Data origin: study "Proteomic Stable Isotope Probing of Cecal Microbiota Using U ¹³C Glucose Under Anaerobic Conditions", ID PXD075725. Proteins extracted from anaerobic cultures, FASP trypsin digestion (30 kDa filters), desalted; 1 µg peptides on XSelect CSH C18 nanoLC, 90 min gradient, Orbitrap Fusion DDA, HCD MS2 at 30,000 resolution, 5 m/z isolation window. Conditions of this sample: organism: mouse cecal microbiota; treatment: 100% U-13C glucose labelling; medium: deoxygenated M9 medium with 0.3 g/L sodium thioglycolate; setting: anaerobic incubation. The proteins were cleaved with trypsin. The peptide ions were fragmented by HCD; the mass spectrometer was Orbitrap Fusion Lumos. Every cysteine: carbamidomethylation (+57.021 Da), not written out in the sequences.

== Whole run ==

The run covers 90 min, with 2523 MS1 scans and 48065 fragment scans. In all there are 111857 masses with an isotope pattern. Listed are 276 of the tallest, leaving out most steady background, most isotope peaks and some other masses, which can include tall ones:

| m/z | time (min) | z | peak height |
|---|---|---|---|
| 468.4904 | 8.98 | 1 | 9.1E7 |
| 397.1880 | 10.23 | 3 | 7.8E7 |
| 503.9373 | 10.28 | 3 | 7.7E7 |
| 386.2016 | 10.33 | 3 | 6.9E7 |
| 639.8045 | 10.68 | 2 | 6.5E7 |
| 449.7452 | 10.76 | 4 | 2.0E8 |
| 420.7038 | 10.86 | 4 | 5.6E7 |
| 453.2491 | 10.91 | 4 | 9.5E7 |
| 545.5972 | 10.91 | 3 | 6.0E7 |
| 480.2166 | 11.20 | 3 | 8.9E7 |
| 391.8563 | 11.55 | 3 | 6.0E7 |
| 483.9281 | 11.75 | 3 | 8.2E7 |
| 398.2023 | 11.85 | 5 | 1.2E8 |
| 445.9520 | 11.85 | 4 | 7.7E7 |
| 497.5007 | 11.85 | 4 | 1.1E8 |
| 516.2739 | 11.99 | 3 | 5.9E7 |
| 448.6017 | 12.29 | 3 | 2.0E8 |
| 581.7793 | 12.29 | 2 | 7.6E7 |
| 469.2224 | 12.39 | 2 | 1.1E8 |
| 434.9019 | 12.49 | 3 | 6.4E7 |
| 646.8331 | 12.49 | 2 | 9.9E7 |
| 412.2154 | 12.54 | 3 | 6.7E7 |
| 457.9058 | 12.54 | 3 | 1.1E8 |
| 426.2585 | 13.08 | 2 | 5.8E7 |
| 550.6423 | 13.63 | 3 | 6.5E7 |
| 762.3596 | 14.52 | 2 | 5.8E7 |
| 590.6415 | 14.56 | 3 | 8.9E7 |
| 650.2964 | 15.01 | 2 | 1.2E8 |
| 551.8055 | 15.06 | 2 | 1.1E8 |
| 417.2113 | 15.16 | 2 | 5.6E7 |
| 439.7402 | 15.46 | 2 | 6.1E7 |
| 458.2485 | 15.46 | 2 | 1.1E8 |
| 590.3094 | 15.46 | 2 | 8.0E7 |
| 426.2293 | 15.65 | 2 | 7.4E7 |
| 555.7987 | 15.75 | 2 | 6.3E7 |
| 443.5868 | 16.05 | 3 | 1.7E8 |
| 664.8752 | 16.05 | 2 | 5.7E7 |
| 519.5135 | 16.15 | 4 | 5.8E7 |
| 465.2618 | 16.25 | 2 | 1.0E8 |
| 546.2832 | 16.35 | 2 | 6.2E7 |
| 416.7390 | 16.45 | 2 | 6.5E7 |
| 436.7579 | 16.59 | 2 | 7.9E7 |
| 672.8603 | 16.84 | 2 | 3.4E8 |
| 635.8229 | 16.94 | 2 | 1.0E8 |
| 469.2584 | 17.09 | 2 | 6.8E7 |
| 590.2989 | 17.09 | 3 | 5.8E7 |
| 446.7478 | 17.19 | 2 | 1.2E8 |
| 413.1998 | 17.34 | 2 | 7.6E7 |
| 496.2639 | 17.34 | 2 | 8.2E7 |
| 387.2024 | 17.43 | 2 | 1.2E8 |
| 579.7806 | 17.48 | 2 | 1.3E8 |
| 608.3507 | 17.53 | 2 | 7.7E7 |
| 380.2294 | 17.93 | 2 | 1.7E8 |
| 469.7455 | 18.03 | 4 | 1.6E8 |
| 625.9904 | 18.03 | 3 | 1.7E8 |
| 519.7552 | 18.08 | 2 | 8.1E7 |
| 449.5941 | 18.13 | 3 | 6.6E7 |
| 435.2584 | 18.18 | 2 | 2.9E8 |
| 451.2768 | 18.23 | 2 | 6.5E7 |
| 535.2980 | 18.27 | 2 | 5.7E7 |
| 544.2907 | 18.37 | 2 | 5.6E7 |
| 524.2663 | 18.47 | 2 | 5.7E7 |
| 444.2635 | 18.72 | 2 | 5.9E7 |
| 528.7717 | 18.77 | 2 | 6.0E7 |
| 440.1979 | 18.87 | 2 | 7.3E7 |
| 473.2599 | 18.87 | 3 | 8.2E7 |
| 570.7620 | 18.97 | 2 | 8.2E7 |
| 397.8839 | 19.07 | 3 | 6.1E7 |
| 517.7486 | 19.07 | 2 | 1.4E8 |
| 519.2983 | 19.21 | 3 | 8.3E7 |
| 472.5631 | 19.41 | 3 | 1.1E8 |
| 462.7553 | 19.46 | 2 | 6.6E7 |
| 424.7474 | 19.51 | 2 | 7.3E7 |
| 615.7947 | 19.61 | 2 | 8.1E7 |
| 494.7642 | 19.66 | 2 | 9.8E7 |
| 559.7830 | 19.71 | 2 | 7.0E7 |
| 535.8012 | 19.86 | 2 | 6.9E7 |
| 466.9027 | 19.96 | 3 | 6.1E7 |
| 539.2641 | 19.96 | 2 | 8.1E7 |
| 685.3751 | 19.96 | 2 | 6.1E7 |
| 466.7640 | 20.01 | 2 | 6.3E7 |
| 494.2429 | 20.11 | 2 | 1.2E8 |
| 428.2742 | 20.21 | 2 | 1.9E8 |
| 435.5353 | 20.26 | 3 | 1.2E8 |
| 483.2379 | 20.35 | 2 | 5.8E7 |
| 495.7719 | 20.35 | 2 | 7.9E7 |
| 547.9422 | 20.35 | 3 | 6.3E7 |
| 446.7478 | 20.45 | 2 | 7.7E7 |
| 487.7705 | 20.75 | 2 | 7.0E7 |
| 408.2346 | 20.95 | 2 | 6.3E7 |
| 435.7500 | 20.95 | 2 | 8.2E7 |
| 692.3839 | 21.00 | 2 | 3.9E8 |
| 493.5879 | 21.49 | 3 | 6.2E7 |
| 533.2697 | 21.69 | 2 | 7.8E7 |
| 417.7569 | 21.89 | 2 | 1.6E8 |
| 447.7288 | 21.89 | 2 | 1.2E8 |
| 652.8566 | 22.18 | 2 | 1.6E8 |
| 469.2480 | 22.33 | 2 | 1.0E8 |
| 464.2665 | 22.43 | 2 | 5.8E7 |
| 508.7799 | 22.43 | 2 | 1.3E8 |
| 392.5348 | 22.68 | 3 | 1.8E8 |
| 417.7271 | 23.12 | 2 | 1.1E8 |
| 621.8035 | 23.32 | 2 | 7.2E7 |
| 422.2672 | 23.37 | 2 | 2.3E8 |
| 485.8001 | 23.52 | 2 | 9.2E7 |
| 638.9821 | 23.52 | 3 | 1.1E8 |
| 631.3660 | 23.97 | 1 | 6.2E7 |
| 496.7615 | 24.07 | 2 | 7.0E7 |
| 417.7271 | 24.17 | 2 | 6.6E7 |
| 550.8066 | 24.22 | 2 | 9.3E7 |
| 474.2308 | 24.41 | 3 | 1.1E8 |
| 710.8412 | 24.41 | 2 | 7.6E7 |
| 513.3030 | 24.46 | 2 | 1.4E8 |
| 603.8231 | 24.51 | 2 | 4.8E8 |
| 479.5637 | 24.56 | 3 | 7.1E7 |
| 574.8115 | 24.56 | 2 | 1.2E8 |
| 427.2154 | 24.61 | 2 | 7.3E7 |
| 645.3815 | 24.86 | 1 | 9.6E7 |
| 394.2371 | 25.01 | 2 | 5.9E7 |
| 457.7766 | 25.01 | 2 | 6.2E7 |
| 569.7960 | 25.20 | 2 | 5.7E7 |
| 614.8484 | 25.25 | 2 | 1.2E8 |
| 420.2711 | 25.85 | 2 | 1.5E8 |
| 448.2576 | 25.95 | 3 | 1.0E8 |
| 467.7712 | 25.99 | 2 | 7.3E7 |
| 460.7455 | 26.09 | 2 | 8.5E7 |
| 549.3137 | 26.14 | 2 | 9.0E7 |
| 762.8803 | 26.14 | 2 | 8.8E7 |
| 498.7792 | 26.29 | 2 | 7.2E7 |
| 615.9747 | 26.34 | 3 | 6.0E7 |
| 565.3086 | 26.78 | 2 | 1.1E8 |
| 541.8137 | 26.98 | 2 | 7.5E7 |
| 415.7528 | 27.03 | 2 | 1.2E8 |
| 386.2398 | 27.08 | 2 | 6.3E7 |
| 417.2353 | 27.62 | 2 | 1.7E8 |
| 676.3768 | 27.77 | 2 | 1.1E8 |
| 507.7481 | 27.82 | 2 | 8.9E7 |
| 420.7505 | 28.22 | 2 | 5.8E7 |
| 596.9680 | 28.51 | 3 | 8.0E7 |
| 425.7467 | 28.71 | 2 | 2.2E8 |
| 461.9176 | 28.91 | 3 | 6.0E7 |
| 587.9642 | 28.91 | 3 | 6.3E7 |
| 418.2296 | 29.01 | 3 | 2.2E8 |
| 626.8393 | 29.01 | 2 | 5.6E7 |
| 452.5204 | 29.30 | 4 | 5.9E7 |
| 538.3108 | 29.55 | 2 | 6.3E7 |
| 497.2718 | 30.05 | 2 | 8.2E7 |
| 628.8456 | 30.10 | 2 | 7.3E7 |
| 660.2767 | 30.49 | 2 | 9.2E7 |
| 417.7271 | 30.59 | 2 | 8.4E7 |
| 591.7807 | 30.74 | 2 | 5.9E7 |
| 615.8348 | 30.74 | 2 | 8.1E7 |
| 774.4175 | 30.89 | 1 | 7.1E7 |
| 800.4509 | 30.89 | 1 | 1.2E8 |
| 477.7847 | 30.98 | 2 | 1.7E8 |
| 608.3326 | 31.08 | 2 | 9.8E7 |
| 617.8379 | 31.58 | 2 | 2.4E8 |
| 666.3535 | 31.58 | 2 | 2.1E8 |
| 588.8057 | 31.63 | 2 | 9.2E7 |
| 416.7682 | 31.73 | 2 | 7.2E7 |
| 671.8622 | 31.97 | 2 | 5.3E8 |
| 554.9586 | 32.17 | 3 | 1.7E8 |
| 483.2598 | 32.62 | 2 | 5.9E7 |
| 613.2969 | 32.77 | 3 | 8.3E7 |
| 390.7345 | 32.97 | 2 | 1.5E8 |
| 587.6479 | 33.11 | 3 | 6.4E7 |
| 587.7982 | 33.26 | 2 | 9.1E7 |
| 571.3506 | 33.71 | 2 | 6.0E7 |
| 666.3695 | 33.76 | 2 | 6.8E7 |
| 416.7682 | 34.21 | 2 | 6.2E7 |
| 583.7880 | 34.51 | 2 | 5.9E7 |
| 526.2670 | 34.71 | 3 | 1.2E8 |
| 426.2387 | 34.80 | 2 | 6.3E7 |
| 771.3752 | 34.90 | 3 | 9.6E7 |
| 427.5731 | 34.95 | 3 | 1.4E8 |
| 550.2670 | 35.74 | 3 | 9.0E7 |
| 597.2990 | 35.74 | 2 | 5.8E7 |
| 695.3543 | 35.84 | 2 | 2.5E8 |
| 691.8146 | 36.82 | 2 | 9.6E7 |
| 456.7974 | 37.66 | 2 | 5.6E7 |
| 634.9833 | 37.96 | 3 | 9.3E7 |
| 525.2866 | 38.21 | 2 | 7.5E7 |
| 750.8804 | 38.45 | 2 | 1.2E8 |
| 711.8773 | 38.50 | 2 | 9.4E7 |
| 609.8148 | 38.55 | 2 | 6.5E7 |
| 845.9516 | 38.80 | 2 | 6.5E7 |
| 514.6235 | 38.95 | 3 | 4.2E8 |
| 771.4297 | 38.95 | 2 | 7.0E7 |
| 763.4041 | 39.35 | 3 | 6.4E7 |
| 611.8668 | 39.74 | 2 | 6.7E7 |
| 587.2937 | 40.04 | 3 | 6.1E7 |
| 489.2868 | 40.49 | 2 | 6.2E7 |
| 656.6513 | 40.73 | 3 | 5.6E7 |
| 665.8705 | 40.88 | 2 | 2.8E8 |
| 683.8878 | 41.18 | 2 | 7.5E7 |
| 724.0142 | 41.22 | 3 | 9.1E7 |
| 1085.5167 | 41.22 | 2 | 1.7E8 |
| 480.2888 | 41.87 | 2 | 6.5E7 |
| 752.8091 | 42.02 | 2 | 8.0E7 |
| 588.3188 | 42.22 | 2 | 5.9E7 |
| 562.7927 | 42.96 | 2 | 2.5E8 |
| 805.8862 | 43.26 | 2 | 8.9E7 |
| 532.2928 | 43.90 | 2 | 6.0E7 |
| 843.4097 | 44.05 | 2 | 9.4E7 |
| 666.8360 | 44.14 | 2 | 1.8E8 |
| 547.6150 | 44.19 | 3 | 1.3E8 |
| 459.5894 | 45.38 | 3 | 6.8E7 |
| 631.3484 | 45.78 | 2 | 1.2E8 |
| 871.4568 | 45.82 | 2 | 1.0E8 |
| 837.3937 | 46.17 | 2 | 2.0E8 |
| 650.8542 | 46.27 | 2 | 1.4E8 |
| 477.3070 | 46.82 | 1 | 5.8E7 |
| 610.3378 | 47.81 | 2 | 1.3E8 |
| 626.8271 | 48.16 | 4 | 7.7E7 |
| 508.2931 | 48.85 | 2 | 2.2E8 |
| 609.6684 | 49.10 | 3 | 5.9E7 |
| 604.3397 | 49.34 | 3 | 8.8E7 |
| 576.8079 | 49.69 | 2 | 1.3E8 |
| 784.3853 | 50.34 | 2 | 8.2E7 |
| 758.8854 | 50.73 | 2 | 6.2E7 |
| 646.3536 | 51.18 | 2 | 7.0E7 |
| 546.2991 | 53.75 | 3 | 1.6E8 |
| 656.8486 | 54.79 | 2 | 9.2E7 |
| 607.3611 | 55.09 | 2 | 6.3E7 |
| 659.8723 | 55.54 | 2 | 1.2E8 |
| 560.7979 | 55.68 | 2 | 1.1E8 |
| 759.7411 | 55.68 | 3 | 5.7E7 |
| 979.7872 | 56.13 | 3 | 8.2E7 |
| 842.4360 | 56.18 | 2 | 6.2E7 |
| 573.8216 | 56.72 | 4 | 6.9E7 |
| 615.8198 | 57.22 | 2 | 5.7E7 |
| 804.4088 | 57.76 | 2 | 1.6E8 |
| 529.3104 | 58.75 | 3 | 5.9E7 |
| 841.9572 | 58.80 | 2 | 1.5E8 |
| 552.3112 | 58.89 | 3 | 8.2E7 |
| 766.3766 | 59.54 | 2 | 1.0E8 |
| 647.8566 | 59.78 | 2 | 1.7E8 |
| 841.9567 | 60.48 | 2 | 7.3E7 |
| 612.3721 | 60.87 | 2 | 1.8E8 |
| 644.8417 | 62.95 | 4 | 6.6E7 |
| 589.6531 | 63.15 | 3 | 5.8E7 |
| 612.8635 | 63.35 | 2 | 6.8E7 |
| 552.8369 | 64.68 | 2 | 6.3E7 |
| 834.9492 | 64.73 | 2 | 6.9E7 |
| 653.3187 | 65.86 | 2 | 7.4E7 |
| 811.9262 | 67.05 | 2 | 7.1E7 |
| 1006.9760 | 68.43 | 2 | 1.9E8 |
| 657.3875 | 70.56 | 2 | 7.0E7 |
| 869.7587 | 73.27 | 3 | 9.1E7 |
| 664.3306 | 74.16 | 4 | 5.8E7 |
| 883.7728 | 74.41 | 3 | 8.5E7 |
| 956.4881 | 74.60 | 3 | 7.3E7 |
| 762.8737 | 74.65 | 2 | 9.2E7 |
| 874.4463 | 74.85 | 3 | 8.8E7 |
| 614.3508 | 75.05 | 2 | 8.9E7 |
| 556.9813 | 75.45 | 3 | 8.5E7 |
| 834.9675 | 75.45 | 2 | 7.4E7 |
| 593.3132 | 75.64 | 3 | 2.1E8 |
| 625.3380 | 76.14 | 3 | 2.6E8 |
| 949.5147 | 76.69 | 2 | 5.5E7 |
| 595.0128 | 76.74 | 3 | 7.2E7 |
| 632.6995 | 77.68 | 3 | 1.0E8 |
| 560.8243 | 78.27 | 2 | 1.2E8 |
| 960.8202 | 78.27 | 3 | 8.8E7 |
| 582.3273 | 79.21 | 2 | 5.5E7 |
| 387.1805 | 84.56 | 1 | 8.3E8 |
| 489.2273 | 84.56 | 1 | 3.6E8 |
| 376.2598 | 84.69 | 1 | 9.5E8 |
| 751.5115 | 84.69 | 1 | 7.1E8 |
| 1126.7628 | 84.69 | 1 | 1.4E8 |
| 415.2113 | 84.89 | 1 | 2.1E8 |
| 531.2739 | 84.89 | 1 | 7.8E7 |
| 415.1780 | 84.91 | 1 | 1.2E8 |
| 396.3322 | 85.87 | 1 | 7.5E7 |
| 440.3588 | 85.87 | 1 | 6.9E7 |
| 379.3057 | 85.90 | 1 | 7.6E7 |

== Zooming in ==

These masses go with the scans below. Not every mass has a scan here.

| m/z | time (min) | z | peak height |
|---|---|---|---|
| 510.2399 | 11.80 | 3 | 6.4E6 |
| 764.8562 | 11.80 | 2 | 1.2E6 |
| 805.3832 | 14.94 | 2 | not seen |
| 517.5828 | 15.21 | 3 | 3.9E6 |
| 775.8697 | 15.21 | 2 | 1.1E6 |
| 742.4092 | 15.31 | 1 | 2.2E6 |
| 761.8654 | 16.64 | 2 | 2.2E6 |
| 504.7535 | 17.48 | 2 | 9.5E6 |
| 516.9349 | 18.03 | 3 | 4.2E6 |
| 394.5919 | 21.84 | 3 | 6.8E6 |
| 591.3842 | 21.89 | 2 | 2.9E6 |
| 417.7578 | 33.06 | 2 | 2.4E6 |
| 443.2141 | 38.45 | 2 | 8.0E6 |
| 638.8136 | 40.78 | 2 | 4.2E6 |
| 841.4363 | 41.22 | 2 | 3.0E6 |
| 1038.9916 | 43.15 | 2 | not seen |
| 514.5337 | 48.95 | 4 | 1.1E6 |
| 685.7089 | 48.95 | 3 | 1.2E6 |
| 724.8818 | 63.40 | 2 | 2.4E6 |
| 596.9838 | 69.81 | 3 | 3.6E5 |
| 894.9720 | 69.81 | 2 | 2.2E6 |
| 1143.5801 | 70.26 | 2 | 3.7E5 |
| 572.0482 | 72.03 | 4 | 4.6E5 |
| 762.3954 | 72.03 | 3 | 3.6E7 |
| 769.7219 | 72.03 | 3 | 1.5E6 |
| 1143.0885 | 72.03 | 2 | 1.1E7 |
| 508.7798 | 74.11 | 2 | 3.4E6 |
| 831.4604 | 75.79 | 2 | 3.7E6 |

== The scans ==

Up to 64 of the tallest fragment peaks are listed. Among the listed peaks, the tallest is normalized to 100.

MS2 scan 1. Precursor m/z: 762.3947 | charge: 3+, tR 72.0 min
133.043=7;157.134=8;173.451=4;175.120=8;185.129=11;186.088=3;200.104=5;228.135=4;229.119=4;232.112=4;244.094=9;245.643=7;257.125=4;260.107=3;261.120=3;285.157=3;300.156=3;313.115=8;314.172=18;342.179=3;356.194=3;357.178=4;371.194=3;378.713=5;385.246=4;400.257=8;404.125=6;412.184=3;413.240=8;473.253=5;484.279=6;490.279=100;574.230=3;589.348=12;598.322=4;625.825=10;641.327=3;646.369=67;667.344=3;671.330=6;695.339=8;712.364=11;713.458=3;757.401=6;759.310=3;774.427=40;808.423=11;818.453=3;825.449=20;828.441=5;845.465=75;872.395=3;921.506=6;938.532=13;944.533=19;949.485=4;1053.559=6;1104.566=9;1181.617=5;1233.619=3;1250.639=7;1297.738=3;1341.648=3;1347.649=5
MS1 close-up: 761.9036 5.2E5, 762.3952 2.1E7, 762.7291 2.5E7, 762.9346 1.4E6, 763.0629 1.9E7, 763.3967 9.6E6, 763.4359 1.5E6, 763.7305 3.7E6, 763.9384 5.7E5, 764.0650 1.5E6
Best hit: LAEVANNIIDQCVAQGVPFAR (0.99)
Matched peaks:
133.043  imm. C(cam)
157.134  a2+
175.120  y1+
185.129  b2+
186.088  int. AN
200.104  int. AQ
228.135  int. NI
229.119  int. EV
232.112  int. CV-CO
244.094  int. DQ
245.643  y4++
257.125  int. AQG
260.107  int. CV
285.157  int. VAN
300.156  int. AEV
314.172  b3+
342.179  int. NNI
356.194  int. VAQG
357.178  int. IDQ
371.194  int. AEVA
385.246  a4+
404.125  int. DQC
413.240  b4+
473.253  y4-NH3+
484.279  b5+
490.279  y4+
589.348  y5+
598.322  b6+
646.369  y6+
695.339  b7-NH3+
712.364  b7+
757.401  y7-NH3+
774.427  y7+
808.423  b8-NH3+
825.449  b8+
828.441  y8-NH3+
845.465  y8+
921.506  b9-NH3+
938.532  b9+
944.533  y9+
1053.559  b10+
1104.566  y10+
1181.617  b11+
1341.648  b12+
1347.649  y12+

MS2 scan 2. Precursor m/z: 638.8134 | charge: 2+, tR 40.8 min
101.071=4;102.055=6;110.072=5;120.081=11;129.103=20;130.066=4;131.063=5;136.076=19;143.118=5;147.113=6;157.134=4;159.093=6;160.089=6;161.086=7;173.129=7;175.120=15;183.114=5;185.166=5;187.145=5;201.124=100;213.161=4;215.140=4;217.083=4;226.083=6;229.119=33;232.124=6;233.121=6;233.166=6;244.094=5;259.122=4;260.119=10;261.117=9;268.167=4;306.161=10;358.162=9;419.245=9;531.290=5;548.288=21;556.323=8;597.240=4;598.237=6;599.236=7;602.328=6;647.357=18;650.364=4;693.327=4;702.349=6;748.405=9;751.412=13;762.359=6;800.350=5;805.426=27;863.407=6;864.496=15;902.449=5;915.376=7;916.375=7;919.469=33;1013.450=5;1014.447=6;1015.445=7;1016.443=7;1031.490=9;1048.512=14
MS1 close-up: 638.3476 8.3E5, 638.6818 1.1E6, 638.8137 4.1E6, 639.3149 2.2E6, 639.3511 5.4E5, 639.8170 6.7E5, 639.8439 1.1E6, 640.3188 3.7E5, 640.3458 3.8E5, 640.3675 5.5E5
Best hit: DLENGTVEIMR (0.99)
Matched peaks:
102.055  imm. E
175.120  y1+
201.124  a2+
226.083  int. EN-H2O
229.119  b2+
244.094  int. EN
306.161  y2+
358.162  b3+
419.245  y3+
548.288  y4+
647.357  y5+
748.405  y6+
805.426  y7+
902.449  y8-NH3+
919.469  y8+
1031.490  y9-NH3+
1048.512  y9+

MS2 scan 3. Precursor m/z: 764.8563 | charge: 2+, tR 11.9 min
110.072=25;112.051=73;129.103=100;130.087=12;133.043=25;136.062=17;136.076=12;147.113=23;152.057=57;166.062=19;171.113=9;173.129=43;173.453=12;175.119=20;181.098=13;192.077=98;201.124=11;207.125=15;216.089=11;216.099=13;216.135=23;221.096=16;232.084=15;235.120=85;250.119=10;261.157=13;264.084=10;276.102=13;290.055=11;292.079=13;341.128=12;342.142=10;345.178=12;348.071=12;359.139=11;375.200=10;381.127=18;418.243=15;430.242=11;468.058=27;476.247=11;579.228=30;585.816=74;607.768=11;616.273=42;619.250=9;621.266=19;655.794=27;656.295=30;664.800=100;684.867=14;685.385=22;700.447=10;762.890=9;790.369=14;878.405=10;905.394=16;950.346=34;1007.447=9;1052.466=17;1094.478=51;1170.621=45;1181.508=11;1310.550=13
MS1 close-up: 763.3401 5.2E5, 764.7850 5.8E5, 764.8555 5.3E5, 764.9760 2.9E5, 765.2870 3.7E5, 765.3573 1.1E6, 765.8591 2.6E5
Best hit: SIPHSELCETNNK (0.99)
Matched peaks:
110.072  imm. H
129.103  y1-H2O+
130.087  y1-NH3+
133.043  imm. C(cam)
147.113  y1+
173.129  a2+
201.124  b2+
261.157  y2+
375.200  y3+
476.247  y4+
616.273  y10++
655.794  y11-H2O++
656.295  y11-H2O++ isotope
664.800  y11++
878.405  y7+
1007.447  y8+
1094.478  y9+

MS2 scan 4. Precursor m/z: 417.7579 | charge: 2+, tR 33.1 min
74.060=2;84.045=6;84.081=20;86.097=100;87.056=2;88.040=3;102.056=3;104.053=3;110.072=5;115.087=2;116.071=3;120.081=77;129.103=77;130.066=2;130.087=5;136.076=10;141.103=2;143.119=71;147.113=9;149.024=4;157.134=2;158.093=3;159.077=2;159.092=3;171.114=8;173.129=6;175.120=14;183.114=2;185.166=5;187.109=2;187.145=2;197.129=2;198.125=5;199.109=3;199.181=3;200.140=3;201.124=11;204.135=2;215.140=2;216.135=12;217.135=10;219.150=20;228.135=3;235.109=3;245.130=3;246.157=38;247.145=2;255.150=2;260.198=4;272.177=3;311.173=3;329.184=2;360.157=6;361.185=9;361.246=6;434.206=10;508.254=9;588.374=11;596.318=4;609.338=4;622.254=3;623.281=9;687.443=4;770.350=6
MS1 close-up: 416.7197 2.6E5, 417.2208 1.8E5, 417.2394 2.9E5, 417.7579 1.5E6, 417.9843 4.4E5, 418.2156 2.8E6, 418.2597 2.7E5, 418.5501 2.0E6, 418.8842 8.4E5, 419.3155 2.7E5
Best hit: FVNITLK (0.80)
Matched peaks:
74.060  imm. T
84.081  imm. K-NH3
86.097  imm. L/I
87.056  imm. N
120.081  imm. F
129.103  y1-H2O+
130.087  y1-NH3+
147.113  y1+
219.150  a2+
247.145  b2+
260.198  y2+
311.173  int. NIT-H2O
329.184  int. NIT
361.185  b3+
361.246  y3+
588.374  y5+
687.443  y6+

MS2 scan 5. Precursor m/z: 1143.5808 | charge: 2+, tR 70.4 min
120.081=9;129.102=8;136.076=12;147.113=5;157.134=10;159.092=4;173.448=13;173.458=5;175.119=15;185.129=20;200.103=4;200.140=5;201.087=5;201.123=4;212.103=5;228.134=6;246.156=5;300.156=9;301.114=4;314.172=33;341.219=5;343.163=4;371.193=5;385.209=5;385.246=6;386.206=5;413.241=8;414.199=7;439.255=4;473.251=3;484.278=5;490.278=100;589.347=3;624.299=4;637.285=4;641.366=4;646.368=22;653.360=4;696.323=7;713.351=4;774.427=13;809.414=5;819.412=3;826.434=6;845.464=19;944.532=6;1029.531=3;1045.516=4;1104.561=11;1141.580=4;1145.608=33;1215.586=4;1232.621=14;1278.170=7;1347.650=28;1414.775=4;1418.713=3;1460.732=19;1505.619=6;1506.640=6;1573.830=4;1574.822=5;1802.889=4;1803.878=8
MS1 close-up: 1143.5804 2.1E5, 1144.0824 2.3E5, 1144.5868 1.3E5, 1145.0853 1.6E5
Relative to scan 1, this peptide measures about 0.98 Da heavier. Recurring here: that scan's y4+, y5+, y6+, y7+, y8+, y9+, y10+ and y12+. Moved by the same mass: that scan's b7+ to 713.351, b8+ to 826.434.
Best hit: LAEVAN(+0.98)NIIDQCVAQGVPFAR (0.70) / LAEVANN(+0.98)IIDQCVAQGVPFAR (0.30)
Localization is not certain.
Matched peaks (first sequence):
120.081  imm. F
157.134  a2+
175.119  y1+
185.129  b2+
200.103  int. AQ
200.140  int. NI-CO
201.087  int. AE
228.134  int. NI
246.156  y2+
300.156  int. AEV
301.114  int. AN(+0.98)N
314.172  b3+
341.219  int. NII
343.163  int. N(+0.98)NI
371.193  int. AEVA
385.246  a4+
413.241  b4+
414.199  int. AN(+0.98)NI
473.251  y4-NH3+
484.278  b5+
490.278  y4+
589.347  y5+
646.368  y6+
696.323  b7-NH3+
713.351  b7+
774.427  y7+
826.434  b8+
845.464  y8+
944.532  y9+
1104.561  y10+
1215.586  y11-NH3+
1232.621  y11+
1347.650  y12+
1460.732  y13+
1573.830  y14+
1574.822  y14+ isotope
1802.889  y16+
1803.878  y16+ isotope

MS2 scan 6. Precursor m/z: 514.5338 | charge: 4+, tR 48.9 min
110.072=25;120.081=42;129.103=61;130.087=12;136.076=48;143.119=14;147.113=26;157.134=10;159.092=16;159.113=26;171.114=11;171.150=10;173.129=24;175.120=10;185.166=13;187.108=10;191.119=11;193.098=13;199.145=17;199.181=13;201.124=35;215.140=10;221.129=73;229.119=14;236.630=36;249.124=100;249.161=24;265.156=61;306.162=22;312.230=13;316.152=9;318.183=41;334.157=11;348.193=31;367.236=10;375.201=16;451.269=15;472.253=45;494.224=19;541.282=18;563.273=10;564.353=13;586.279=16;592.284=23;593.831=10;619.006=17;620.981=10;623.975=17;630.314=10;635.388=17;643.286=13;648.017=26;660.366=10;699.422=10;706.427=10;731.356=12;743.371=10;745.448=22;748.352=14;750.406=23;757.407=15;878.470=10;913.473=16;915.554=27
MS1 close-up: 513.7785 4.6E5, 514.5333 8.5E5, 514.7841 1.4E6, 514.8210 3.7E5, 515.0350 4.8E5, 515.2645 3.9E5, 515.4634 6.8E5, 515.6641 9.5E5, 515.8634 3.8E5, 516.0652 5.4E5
Best hit: ISVELGHAIGNQHWPAVVK (0.90)
Matched peaks:
110.072  imm. H
129.103  y1-H2O+
130.087  y1-NH3+
147.113  y1+
159.092  imm. W
173.129  y3++
201.124  b2+
619.006  y17+++
648.017  y18+++
660.366  y12++
699.422  y6+
757.407  y14++
878.470  y16++

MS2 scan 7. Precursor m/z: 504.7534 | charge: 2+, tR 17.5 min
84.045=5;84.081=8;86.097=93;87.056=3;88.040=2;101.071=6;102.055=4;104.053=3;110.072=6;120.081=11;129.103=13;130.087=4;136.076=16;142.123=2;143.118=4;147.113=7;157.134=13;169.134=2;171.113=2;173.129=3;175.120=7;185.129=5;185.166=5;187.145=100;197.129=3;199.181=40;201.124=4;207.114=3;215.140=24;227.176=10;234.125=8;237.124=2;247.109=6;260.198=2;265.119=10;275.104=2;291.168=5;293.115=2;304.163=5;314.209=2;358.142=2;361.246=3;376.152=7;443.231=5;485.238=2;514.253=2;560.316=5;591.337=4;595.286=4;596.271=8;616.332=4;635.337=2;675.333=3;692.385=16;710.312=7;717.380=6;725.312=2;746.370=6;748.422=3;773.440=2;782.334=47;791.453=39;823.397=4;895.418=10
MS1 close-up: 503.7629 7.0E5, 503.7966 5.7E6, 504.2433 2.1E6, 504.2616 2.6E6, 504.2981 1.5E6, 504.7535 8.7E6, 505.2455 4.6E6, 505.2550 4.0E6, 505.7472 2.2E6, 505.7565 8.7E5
Best hit: ILGEYEER (0.99)
Matched peaks:
84.045  imm. E-H2O
86.097  imm. L/I
102.055  imm. E
136.076  imm. Y
175.120  y1+
199.181  a2+
227.176  b2+
304.163  y2+
596.271  y4+
725.312  y5+
782.334  y6+
895.418  y7+
Looks chimeric with: TIVTTETIK, charge 2, m/z 503.29; its peaks: y1+ 147.113, b2+ 215.140, y2+ 260.198, b3+ 314.209, y3+ 361.246, y5+ 591.337, y6+ 692.385, y7+ 791.453

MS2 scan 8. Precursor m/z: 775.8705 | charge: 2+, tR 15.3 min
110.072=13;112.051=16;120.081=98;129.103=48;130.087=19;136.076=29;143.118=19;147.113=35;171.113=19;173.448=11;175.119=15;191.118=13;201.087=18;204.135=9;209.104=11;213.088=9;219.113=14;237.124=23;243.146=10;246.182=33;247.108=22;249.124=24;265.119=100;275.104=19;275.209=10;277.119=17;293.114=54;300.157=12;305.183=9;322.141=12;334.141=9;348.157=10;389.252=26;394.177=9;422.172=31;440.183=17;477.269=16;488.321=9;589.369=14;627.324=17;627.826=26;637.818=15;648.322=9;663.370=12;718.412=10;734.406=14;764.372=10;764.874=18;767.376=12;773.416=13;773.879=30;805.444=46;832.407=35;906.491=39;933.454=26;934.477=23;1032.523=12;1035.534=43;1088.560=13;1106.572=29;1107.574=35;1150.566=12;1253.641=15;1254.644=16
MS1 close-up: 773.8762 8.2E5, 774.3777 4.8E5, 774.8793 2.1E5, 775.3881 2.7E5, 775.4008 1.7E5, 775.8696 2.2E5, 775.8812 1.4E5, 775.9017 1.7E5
Best hit: FEGEGENEKGIDVK (0.90)
Matched peaks:
120.081  imm. F
129.103  y1-H2O+
130.087  y1-NH3+
147.113  y1+
246.182  y2+
249.124  a2+
277.119  b2+
334.141  b3+
637.818  y12++
1088.560  y10+

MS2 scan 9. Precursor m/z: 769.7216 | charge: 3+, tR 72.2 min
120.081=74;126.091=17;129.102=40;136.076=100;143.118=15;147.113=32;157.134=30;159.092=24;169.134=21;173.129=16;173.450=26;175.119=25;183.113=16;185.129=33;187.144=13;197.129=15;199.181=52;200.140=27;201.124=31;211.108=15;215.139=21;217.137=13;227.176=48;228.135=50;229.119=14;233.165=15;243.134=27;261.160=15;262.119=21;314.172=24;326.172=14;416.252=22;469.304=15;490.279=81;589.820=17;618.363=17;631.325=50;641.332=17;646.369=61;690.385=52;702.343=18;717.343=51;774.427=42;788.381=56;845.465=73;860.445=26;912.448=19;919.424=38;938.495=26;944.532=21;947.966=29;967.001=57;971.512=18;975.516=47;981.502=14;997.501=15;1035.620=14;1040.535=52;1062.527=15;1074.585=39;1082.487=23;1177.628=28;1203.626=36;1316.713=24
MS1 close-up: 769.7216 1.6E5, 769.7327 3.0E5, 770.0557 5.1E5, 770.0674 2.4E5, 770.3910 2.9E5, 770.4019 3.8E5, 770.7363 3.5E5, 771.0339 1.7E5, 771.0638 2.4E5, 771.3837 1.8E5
Compared with scan 1, this peptide measures about 21.98 Da heavier. Recurring here: that scan's b2+, b3+, y1+, y4+, y6+, y7+, y8+ and y9+.
Best hit: LAEVANNIIDQCVAQGVPFAR with a sodium ion in place of a proton (+21.982 Da) (unlocalised) (0.90)
Matched peaks:
120.081  imm. F
157.134  a2+
175.119  y1+
185.129  b2+
314.172  b3+
490.279  y4+
646.369  y6+
774.427  y7+
845.465  y8+
912.448  y16++
944.532  y9+
947.966  y17++
997.501  y18++

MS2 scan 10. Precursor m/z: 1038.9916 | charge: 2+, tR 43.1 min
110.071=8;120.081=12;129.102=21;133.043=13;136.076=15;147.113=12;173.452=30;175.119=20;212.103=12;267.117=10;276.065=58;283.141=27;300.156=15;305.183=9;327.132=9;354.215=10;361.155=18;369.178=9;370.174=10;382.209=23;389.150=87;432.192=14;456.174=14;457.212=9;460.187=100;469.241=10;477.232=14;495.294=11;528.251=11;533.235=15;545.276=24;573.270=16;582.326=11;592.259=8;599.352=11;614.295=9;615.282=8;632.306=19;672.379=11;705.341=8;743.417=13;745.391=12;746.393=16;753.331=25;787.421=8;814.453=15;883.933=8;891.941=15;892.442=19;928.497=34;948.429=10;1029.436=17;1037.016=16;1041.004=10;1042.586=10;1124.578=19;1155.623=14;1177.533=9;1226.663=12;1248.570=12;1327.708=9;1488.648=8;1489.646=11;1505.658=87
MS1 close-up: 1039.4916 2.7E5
Best hit: MYPDNETANINAANAALQR (0.90)
Matched peaks:
136.076  imm. Y
175.119  y1+
267.117  a2+
672.379  y6+
743.417  y7+
814.453  y8+
891.941  y17++
892.442  y17++ isotope
928.497  y9+
1155.623  y11+
1226.663  y12+
1327.708  y13+

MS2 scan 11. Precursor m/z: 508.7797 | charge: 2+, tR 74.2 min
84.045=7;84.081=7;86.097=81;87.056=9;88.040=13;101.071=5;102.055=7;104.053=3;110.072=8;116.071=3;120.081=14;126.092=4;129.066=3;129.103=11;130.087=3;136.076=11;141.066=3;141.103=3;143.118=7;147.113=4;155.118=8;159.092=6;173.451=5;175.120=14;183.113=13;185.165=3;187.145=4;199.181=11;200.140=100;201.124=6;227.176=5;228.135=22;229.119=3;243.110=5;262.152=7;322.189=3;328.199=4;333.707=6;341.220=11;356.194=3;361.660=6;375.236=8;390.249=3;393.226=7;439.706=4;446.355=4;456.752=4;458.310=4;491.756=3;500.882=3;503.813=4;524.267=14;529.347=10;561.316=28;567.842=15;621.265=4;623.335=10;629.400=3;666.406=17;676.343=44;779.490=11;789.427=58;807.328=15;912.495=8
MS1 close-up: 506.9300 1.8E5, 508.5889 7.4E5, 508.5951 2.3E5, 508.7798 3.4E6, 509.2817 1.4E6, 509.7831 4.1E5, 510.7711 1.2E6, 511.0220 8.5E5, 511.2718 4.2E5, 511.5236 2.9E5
Best hit: NLLDWLSR (0.99)
Matched peaks:
86.097  imm. L/I
87.056  a1+
88.040  imm. D
159.092  imm. W
175.120  y1+
183.113  int. LS-H2O
199.181  int. LL-CO
200.140  a2+
201.124  int. LS
227.176  int. LL
228.135  b2+
229.119  int. LD
262.152  y2+
341.220  b3+
375.236  y3+
561.316  y4+
676.343  y5+
789.427  y6+

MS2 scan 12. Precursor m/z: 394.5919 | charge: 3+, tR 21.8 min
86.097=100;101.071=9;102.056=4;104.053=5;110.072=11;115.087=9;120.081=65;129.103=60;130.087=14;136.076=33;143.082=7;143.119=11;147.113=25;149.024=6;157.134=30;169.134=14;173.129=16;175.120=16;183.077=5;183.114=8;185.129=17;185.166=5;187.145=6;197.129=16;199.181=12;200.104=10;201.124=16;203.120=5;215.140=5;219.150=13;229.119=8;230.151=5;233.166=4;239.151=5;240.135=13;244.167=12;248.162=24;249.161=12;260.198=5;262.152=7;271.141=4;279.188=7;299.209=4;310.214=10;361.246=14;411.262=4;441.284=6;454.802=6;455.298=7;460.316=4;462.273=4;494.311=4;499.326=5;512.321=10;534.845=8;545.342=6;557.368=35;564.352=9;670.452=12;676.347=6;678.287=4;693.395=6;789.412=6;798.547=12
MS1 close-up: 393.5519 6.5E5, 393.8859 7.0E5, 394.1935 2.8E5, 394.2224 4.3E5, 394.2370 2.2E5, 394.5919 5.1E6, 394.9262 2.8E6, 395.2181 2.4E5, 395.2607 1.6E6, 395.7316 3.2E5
Best hit: LAAQKLPVITK (0.99)
Matched peaks:
86.097  imm. L/I
101.071  imm. Q
115.087  int. AA-CO
129.103  y1-H2O+
130.087  y1-NH3+
143.082  int. AA
147.113  y1+
157.134  a2+
169.134  int. PV-CO
185.129  b2+
187.145  int. IT-CO
197.129  int. PV
200.104  int. AQ
215.140  int. IT
230.151  y2-H2O+
248.162  y2+
271.141  int. AAQ
279.188  y5++
310.214  int. LPV
361.246  y3+
411.262  int. PVIT
441.284  int. AQKL
454.802  y8-H2O++
455.298  y8-NH3++
460.316  y4+
494.311  b5-H2O+
499.326  y9++
512.321  b5+
534.845  y10++
557.368  y5+
670.452  y6+
798.547  y7+

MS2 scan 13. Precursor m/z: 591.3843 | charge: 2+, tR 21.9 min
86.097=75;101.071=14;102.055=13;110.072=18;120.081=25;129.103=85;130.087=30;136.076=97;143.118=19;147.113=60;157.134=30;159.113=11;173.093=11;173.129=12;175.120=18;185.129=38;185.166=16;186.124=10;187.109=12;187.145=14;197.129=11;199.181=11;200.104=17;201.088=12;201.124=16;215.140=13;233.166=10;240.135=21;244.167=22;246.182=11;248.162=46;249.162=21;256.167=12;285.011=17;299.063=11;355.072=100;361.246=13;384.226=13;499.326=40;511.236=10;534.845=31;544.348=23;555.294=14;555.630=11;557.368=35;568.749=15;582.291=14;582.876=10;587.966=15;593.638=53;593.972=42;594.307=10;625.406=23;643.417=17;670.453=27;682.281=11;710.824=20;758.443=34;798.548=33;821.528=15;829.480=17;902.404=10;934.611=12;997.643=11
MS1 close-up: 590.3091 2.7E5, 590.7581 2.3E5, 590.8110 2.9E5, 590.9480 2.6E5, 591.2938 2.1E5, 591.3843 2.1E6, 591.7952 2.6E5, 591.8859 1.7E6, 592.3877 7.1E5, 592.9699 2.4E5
The same neutral mass as scan 12, at another charge and at about the same time. Shared peaks include scan 12's y1+, y2+, y3+, y5+, y6+, y7+, y9++ and y10++.
Best hit: LAAQKLPVITK (0.99)
Matched peaks:
86.097  imm. L/I
101.071  imm. Q
129.103  y1-H2O+
130.087  y1-NH3+
147.113  y1+
157.134  a2+
185.129  b2+
248.162  y2+
256.167  b3+
361.246  y3+
384.226  b4+
499.326  y9++
534.845  y10++
557.368  y5+
582.876  parent-NH3++
625.406  b6+
670.453  y6+
798.548  y7+
821.528  b8+
934.611  b9+
997.643  y9+

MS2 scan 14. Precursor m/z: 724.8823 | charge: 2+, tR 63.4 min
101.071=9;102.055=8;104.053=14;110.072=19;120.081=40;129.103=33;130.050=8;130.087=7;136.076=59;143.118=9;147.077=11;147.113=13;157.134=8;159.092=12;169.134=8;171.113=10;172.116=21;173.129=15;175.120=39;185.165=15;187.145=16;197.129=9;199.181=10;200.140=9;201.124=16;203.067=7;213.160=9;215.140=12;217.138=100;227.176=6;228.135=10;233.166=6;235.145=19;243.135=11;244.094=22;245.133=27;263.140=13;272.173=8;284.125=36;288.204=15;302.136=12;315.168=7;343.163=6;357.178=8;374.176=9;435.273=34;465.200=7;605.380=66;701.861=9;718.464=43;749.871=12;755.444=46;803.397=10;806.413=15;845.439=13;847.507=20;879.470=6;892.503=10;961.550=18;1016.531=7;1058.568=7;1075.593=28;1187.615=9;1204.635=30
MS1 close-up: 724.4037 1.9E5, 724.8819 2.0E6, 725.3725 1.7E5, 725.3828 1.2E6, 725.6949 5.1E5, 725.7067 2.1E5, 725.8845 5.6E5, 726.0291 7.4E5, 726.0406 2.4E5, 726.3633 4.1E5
Best hit: none found

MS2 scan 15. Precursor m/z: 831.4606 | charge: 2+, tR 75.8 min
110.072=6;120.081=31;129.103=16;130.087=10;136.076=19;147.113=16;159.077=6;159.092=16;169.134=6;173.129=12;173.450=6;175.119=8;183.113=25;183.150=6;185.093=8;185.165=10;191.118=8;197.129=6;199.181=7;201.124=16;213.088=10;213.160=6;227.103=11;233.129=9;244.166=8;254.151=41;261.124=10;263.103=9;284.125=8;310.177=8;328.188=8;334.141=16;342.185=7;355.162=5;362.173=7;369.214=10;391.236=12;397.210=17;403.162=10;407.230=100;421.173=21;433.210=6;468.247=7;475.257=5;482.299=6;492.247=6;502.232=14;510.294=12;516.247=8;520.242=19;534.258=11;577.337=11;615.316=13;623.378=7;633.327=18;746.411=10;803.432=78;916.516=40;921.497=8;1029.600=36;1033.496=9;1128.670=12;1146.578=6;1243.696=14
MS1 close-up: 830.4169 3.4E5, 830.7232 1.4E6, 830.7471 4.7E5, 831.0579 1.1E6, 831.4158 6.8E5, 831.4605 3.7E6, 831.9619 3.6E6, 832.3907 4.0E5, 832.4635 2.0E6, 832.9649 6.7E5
Best hit: ISAFDVILPEGIPYK (0.99)
Matched peaks:
120.081  imm. F
129.103  y1-H2O+
130.087  y1-NH3+
136.076  imm. Y
147.113  y1+
159.077  int. SA
173.129  a2+
183.113  b2-H2O+
185.165  int. VI-CO
201.124  b2+
213.160  int. VI
227.103  int. PE
233.129  int. PY-CO
244.166  a3+
254.151  b3-H2O+
261.124  int. PY
263.103  int. FD
284.125  int. PEG
310.177  y2+
328.188  int. DVI
334.141  int. AFD
362.173  int. FDV
397.210  int. LPEG
407.230  y3+
421.173  int. SAFD
433.210  int. AFDV
475.257  int. FDVI
516.247  b5-H2O+
534.258  b5+
577.337  y5+
615.316  b6-H2O+
633.327  b6+
746.411  b7+
803.432  y7+
916.516  y8+
1029.600  y9+
1128.670  y10+
1243.696  y11+

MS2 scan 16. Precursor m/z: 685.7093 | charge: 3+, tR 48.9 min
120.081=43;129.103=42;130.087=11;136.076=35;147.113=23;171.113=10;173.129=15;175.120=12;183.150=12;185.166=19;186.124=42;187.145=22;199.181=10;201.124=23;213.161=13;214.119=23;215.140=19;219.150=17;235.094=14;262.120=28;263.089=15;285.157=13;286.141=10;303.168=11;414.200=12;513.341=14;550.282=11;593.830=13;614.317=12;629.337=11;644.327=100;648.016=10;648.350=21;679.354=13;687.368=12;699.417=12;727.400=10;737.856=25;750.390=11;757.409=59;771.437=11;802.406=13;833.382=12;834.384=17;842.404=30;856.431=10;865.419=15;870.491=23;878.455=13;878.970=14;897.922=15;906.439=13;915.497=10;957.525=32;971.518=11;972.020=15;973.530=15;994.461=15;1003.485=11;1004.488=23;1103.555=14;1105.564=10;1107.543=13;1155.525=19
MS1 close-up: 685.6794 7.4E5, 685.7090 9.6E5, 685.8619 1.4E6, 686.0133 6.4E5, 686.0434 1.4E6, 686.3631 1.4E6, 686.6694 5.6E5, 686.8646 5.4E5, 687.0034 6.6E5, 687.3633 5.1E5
Same neutral mass as scan 6, at another charge and at about the same time. Recurring here: that scan's b2+, y1+, y3++, y6+, y14++ and y18+++.
Best hit: ISVELGHAIGNQHWPAVVK (0.90)
Matched peaks:
129.103  y1-H2O+
130.087  y1-NH3+
147.113  y1+
173.129  y3++
201.124  b2+
513.341  y5+
648.016  y18+++
648.350  y18+++ isotope
699.417  y6+
757.409  y14++
971.518  y18++
972.020  y18++ isotope

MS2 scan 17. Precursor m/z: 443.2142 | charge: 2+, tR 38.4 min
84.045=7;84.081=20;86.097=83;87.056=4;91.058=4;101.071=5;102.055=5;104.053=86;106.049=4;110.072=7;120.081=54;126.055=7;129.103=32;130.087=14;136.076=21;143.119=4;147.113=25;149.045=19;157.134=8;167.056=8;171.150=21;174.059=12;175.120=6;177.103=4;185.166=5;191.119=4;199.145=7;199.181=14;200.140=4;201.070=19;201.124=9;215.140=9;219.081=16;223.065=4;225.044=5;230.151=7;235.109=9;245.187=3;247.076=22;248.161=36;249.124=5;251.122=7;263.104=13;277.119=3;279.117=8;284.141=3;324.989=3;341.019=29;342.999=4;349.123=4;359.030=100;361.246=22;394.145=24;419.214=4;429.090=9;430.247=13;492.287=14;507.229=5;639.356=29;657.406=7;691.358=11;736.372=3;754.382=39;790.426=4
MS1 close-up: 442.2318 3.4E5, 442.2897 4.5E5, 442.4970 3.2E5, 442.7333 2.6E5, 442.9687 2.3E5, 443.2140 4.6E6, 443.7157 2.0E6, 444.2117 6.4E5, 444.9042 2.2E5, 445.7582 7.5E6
Best hit: MDFMTIK (0.80) / MDFMITK (0.15)
These differ by one swap of neighbours.
Matched peaks (first sequence):
84.081  imm. K-NH3
86.097  imm. L/I
104.053  imm. M
120.081  imm. F
129.103  y1-H2O+
130.087  y1-NH3+
147.113  y1+
215.140  int. TI
219.081  a2+
235.109  int. DF-CO
247.076  b2+
251.122  int. FM-CO
263.104  int. DF
279.117  int. FM
361.246  y3+
394.145  b3+
492.287  y4+
639.356  y5+
736.372  y6-H2O+
754.382  y6+

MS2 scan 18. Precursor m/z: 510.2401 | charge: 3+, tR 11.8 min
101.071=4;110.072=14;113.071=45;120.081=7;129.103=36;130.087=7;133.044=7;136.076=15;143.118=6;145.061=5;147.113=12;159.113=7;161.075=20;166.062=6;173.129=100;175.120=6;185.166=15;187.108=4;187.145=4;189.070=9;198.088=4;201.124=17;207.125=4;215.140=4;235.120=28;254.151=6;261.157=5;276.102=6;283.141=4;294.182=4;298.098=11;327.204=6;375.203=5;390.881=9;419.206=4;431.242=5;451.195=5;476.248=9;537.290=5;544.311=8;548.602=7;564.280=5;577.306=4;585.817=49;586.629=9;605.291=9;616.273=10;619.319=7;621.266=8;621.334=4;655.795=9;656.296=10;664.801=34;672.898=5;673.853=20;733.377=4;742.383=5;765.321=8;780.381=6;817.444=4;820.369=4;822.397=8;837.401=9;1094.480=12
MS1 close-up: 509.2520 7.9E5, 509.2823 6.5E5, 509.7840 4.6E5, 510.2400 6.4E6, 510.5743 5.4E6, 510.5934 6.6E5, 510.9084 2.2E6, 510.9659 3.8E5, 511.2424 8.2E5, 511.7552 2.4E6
Same neutral mass as scan 3, in a different charge state and at about the same time. Recurring here: that scan's b2+, y1+, y2+, y3+, y4+, y9+, y10++ and y11++.
Best hit: SIPHSELCETNNK (0.99)
Matched peaks:
110.072  imm. H
129.103  y1-H2O+
130.087  y1-NH3+
133.044  imm. C(cam)
147.113  y1+
173.129  a2+
201.124  b2+
261.157  y2+
375.203  y3+
451.195  int. PHSE
476.248  y4+
564.280  int. PHSEL
605.291  y5+
616.273  y10++
655.795  y11-H2O++
656.296  y11-H2O++ isotope
664.801  y11++
765.321  y6+
1094.480  y9+

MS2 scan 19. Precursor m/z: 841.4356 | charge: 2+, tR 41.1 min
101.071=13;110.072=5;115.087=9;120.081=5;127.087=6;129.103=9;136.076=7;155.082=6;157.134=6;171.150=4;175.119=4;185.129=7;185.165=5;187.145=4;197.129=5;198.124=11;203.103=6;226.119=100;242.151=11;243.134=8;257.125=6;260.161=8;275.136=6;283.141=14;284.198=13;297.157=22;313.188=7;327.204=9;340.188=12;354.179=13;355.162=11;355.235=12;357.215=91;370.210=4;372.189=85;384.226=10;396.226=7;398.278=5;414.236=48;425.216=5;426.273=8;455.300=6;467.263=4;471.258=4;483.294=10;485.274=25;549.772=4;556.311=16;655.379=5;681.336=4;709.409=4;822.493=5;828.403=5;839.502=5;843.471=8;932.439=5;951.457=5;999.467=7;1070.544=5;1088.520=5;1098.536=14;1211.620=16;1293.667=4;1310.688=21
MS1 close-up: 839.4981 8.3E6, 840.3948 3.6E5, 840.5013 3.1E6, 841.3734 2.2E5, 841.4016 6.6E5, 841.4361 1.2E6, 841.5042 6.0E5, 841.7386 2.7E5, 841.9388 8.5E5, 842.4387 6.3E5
Best hit: LQHSSQFGNVLVPQAG (0.99)
Matched peaks:
101.071  imm. Q
110.072  imm. H
120.081  imm. F
242.151  b2+
257.125  y3-H2O+
275.136  y3+
297.157  int. PQA
327.204  int. NVL
354.179  y4-H2O+
355.162  y4-NH3+
372.189  y4+
384.226  int. GNVL
396.226  int. VPQA
426.273  int. NVLV
471.258  y5+
549.772  b10++
681.336  b6+
828.403  b7+
999.467  b9+
1070.544  a10+
1098.536  b10+
1211.620  b11+
1293.667  b12-NH3+
1310.688  b12+

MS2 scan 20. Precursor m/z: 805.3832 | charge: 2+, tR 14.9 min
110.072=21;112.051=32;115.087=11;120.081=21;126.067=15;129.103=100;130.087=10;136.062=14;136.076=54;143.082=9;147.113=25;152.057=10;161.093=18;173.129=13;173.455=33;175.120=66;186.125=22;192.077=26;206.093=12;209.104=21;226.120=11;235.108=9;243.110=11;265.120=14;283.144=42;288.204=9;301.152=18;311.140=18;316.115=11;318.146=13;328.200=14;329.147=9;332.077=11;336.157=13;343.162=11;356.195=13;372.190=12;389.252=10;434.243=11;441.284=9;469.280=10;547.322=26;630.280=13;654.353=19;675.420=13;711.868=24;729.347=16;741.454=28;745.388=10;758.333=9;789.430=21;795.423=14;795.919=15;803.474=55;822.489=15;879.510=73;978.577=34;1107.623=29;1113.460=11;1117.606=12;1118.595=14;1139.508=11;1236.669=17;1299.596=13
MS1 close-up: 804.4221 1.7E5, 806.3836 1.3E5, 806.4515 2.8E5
Best hit: AHDNFYKTDETLR (0.90)
Matched peaks:
110.072  imm. H
120.081  imm. F
136.076  imm. Y
175.120  y1+
209.104  b2+
288.204  y2+
389.252  y3+

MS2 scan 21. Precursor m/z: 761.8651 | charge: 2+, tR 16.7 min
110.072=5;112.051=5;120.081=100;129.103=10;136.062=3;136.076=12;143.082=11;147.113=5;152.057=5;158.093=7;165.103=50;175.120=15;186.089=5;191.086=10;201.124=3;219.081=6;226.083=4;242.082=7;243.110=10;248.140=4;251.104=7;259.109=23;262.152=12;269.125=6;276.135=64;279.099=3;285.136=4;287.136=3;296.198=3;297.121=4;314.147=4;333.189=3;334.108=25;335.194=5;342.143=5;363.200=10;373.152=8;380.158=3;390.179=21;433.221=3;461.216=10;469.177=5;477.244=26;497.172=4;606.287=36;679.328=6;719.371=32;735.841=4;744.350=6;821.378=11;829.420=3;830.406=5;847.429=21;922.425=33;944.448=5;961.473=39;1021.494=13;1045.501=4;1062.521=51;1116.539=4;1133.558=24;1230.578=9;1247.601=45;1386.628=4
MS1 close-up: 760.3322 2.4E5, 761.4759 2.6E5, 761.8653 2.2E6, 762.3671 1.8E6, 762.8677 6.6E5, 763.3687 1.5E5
Best hit: not identified

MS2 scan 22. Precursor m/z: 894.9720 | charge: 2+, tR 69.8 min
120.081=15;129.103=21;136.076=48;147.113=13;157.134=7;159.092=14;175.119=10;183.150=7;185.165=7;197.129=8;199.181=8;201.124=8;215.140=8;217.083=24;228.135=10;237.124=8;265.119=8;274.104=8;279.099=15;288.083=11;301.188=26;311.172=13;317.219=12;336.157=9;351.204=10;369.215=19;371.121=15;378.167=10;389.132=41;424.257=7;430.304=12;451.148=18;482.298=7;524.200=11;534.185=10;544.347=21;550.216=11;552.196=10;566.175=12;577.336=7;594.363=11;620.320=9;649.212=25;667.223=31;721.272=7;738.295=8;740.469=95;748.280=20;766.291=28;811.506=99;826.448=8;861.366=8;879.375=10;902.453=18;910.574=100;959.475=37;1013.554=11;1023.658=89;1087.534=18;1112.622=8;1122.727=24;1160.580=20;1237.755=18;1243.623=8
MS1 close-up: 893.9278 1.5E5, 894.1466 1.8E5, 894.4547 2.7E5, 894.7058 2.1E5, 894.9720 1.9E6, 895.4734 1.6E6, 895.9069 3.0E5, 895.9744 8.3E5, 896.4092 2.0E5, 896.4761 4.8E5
Best hit: TDGDYDVIVAPVNLGLK (0.99)
Matched peaks:
129.103  y1-H2O+
136.076  imm. Y
147.113  y1+
197.129  int. PV
217.083  b2+
228.135  int. NL
274.104  b3+
279.099  int. DY
288.083  int. DGD
311.172  int. PVN
317.219  y3+
371.121  b4-H2O+
378.167  int. YDV
389.132  b4+
424.257  int. PVNL
430.304  y4+
451.148  int. DGDY
524.200  a5+
534.185  b5-H2O+
544.347  y5+
552.196  b5+
594.363  int. PVNLGL
649.212  b6-H2O+
667.223  b6+
738.295  a7+
740.469  y7+
748.280  b7-H2O+
766.291  b7+
811.506  y8+
861.366  b8-H2O+
879.375  b8+
910.574  y9+
1023.658  y10+
1122.727  y11+
1237.755  y12+

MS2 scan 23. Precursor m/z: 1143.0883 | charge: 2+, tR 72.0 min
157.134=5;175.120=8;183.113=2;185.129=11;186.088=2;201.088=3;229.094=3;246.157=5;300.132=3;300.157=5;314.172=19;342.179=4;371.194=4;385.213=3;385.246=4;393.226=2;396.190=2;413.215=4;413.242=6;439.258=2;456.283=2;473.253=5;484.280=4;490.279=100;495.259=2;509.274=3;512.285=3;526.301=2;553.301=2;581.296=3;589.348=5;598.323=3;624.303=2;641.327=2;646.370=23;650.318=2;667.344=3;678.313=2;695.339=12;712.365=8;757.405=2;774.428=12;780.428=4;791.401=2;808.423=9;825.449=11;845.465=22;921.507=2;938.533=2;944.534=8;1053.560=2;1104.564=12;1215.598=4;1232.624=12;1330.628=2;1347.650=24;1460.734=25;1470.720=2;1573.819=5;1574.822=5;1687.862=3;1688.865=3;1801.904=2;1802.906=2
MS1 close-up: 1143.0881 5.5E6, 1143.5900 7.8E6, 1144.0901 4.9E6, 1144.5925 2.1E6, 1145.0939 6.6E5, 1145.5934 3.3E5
The same neutral mass as scan 1, in a different charge state and at about the same time. Recurring here: scan 1's y4+, y5+, y6+, y7+, y8+, y9+, y10+ and y12+.
Best hit: LAEVANNIIDQCVAQGVPFAR (0.99)
Matched peaks:
157.134  a2+
175.120  y1+
185.129  b2+
186.088  int. AN
201.088  int. AE
229.094  int. NN
246.157  y2+
300.132  int. ANN
300.157  int. AEV
314.172  b3+
342.179  int. NNI
371.194  int. AEVA
385.246  a4+
393.226  y3+
413.215  int. ANNI
413.242  b4+
456.283  a5+
473.253  y4-NH3+
484.280  b5+
490.279  y4+
581.296  b6-NH3+
589.348  y5+
598.323  b6+
646.370  y6+
695.339  b7-NH3+
712.365  b7+
757.405  y7-NH3+
774.428  y7+
808.423  b8-NH3+
825.449  b8+
845.465  y8+
921.507  b9-NH3+
938.533  b9+
944.534  y9+
1053.560  b10+
1104.564  y10+
1215.598  y11-NH3+
1232.624  y11+
1330.628  y12-NH3+
1347.650  y12+
1460.734  y13+
1573.819  y14+
1574.822  y14+ isotope
1687.862  y15+
1688.865  y15+ isotope
1801.904  y16+
1802.906  y16+ isotope

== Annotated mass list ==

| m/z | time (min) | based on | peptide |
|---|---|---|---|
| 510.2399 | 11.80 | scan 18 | SIPHSELCETNNK |
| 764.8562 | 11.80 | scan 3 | SIPHSELCETNNK |
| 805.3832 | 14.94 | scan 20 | AHDNFYKTDETLR |
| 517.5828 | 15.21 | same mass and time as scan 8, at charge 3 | FEGEGENEKGIDVK |
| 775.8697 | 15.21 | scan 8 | FEGEGENEKGIDVK |
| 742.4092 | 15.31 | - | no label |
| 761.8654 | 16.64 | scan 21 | no label |
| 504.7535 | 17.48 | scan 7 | ILGEYEER |
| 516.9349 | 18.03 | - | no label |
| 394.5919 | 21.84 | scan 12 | LAAQKLPVITK |
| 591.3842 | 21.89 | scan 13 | LAAQKLPVITK |
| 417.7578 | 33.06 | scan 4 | FVNITLK (uncertain) |
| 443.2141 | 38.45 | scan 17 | MDFMTIK (uncertain) |
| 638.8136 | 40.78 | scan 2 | DLENGTVEIMR |
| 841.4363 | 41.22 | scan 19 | LQHSSQFGNVLVPQAG |
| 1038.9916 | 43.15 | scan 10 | MYPDNETANINAANAALQR |
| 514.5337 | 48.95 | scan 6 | ISVELGHAIGNQHWPAVVK |
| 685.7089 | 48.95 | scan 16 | ISVELGHAIGNQHWPAVVK |
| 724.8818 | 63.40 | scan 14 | no label |
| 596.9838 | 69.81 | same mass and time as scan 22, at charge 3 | TDGDYDVIVAPVNLGLK |
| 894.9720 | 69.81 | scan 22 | TDGDYDVIVAPVNLGLK |
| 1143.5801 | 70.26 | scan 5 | LAEVAN(+0.98)NIIDQCVAQGVPFAR (site uncertain) |
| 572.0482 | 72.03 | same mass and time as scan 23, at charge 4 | LAEVANNIIDQCVAQGVPFAR |
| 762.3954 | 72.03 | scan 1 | LAEVANNIIDQCVAQGVPFAR |
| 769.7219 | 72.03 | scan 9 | LAEVANNIIDQCVAQGVPFAR and a sodium ion in place of a proton (+21.982 Da), position not fixed by the fragments |
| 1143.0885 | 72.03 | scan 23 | LAEVANNIIDQCVAQGVPFAR |
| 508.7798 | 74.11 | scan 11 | NLLDWLSR |
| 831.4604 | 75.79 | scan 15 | ISAFDVILPEGIPYK |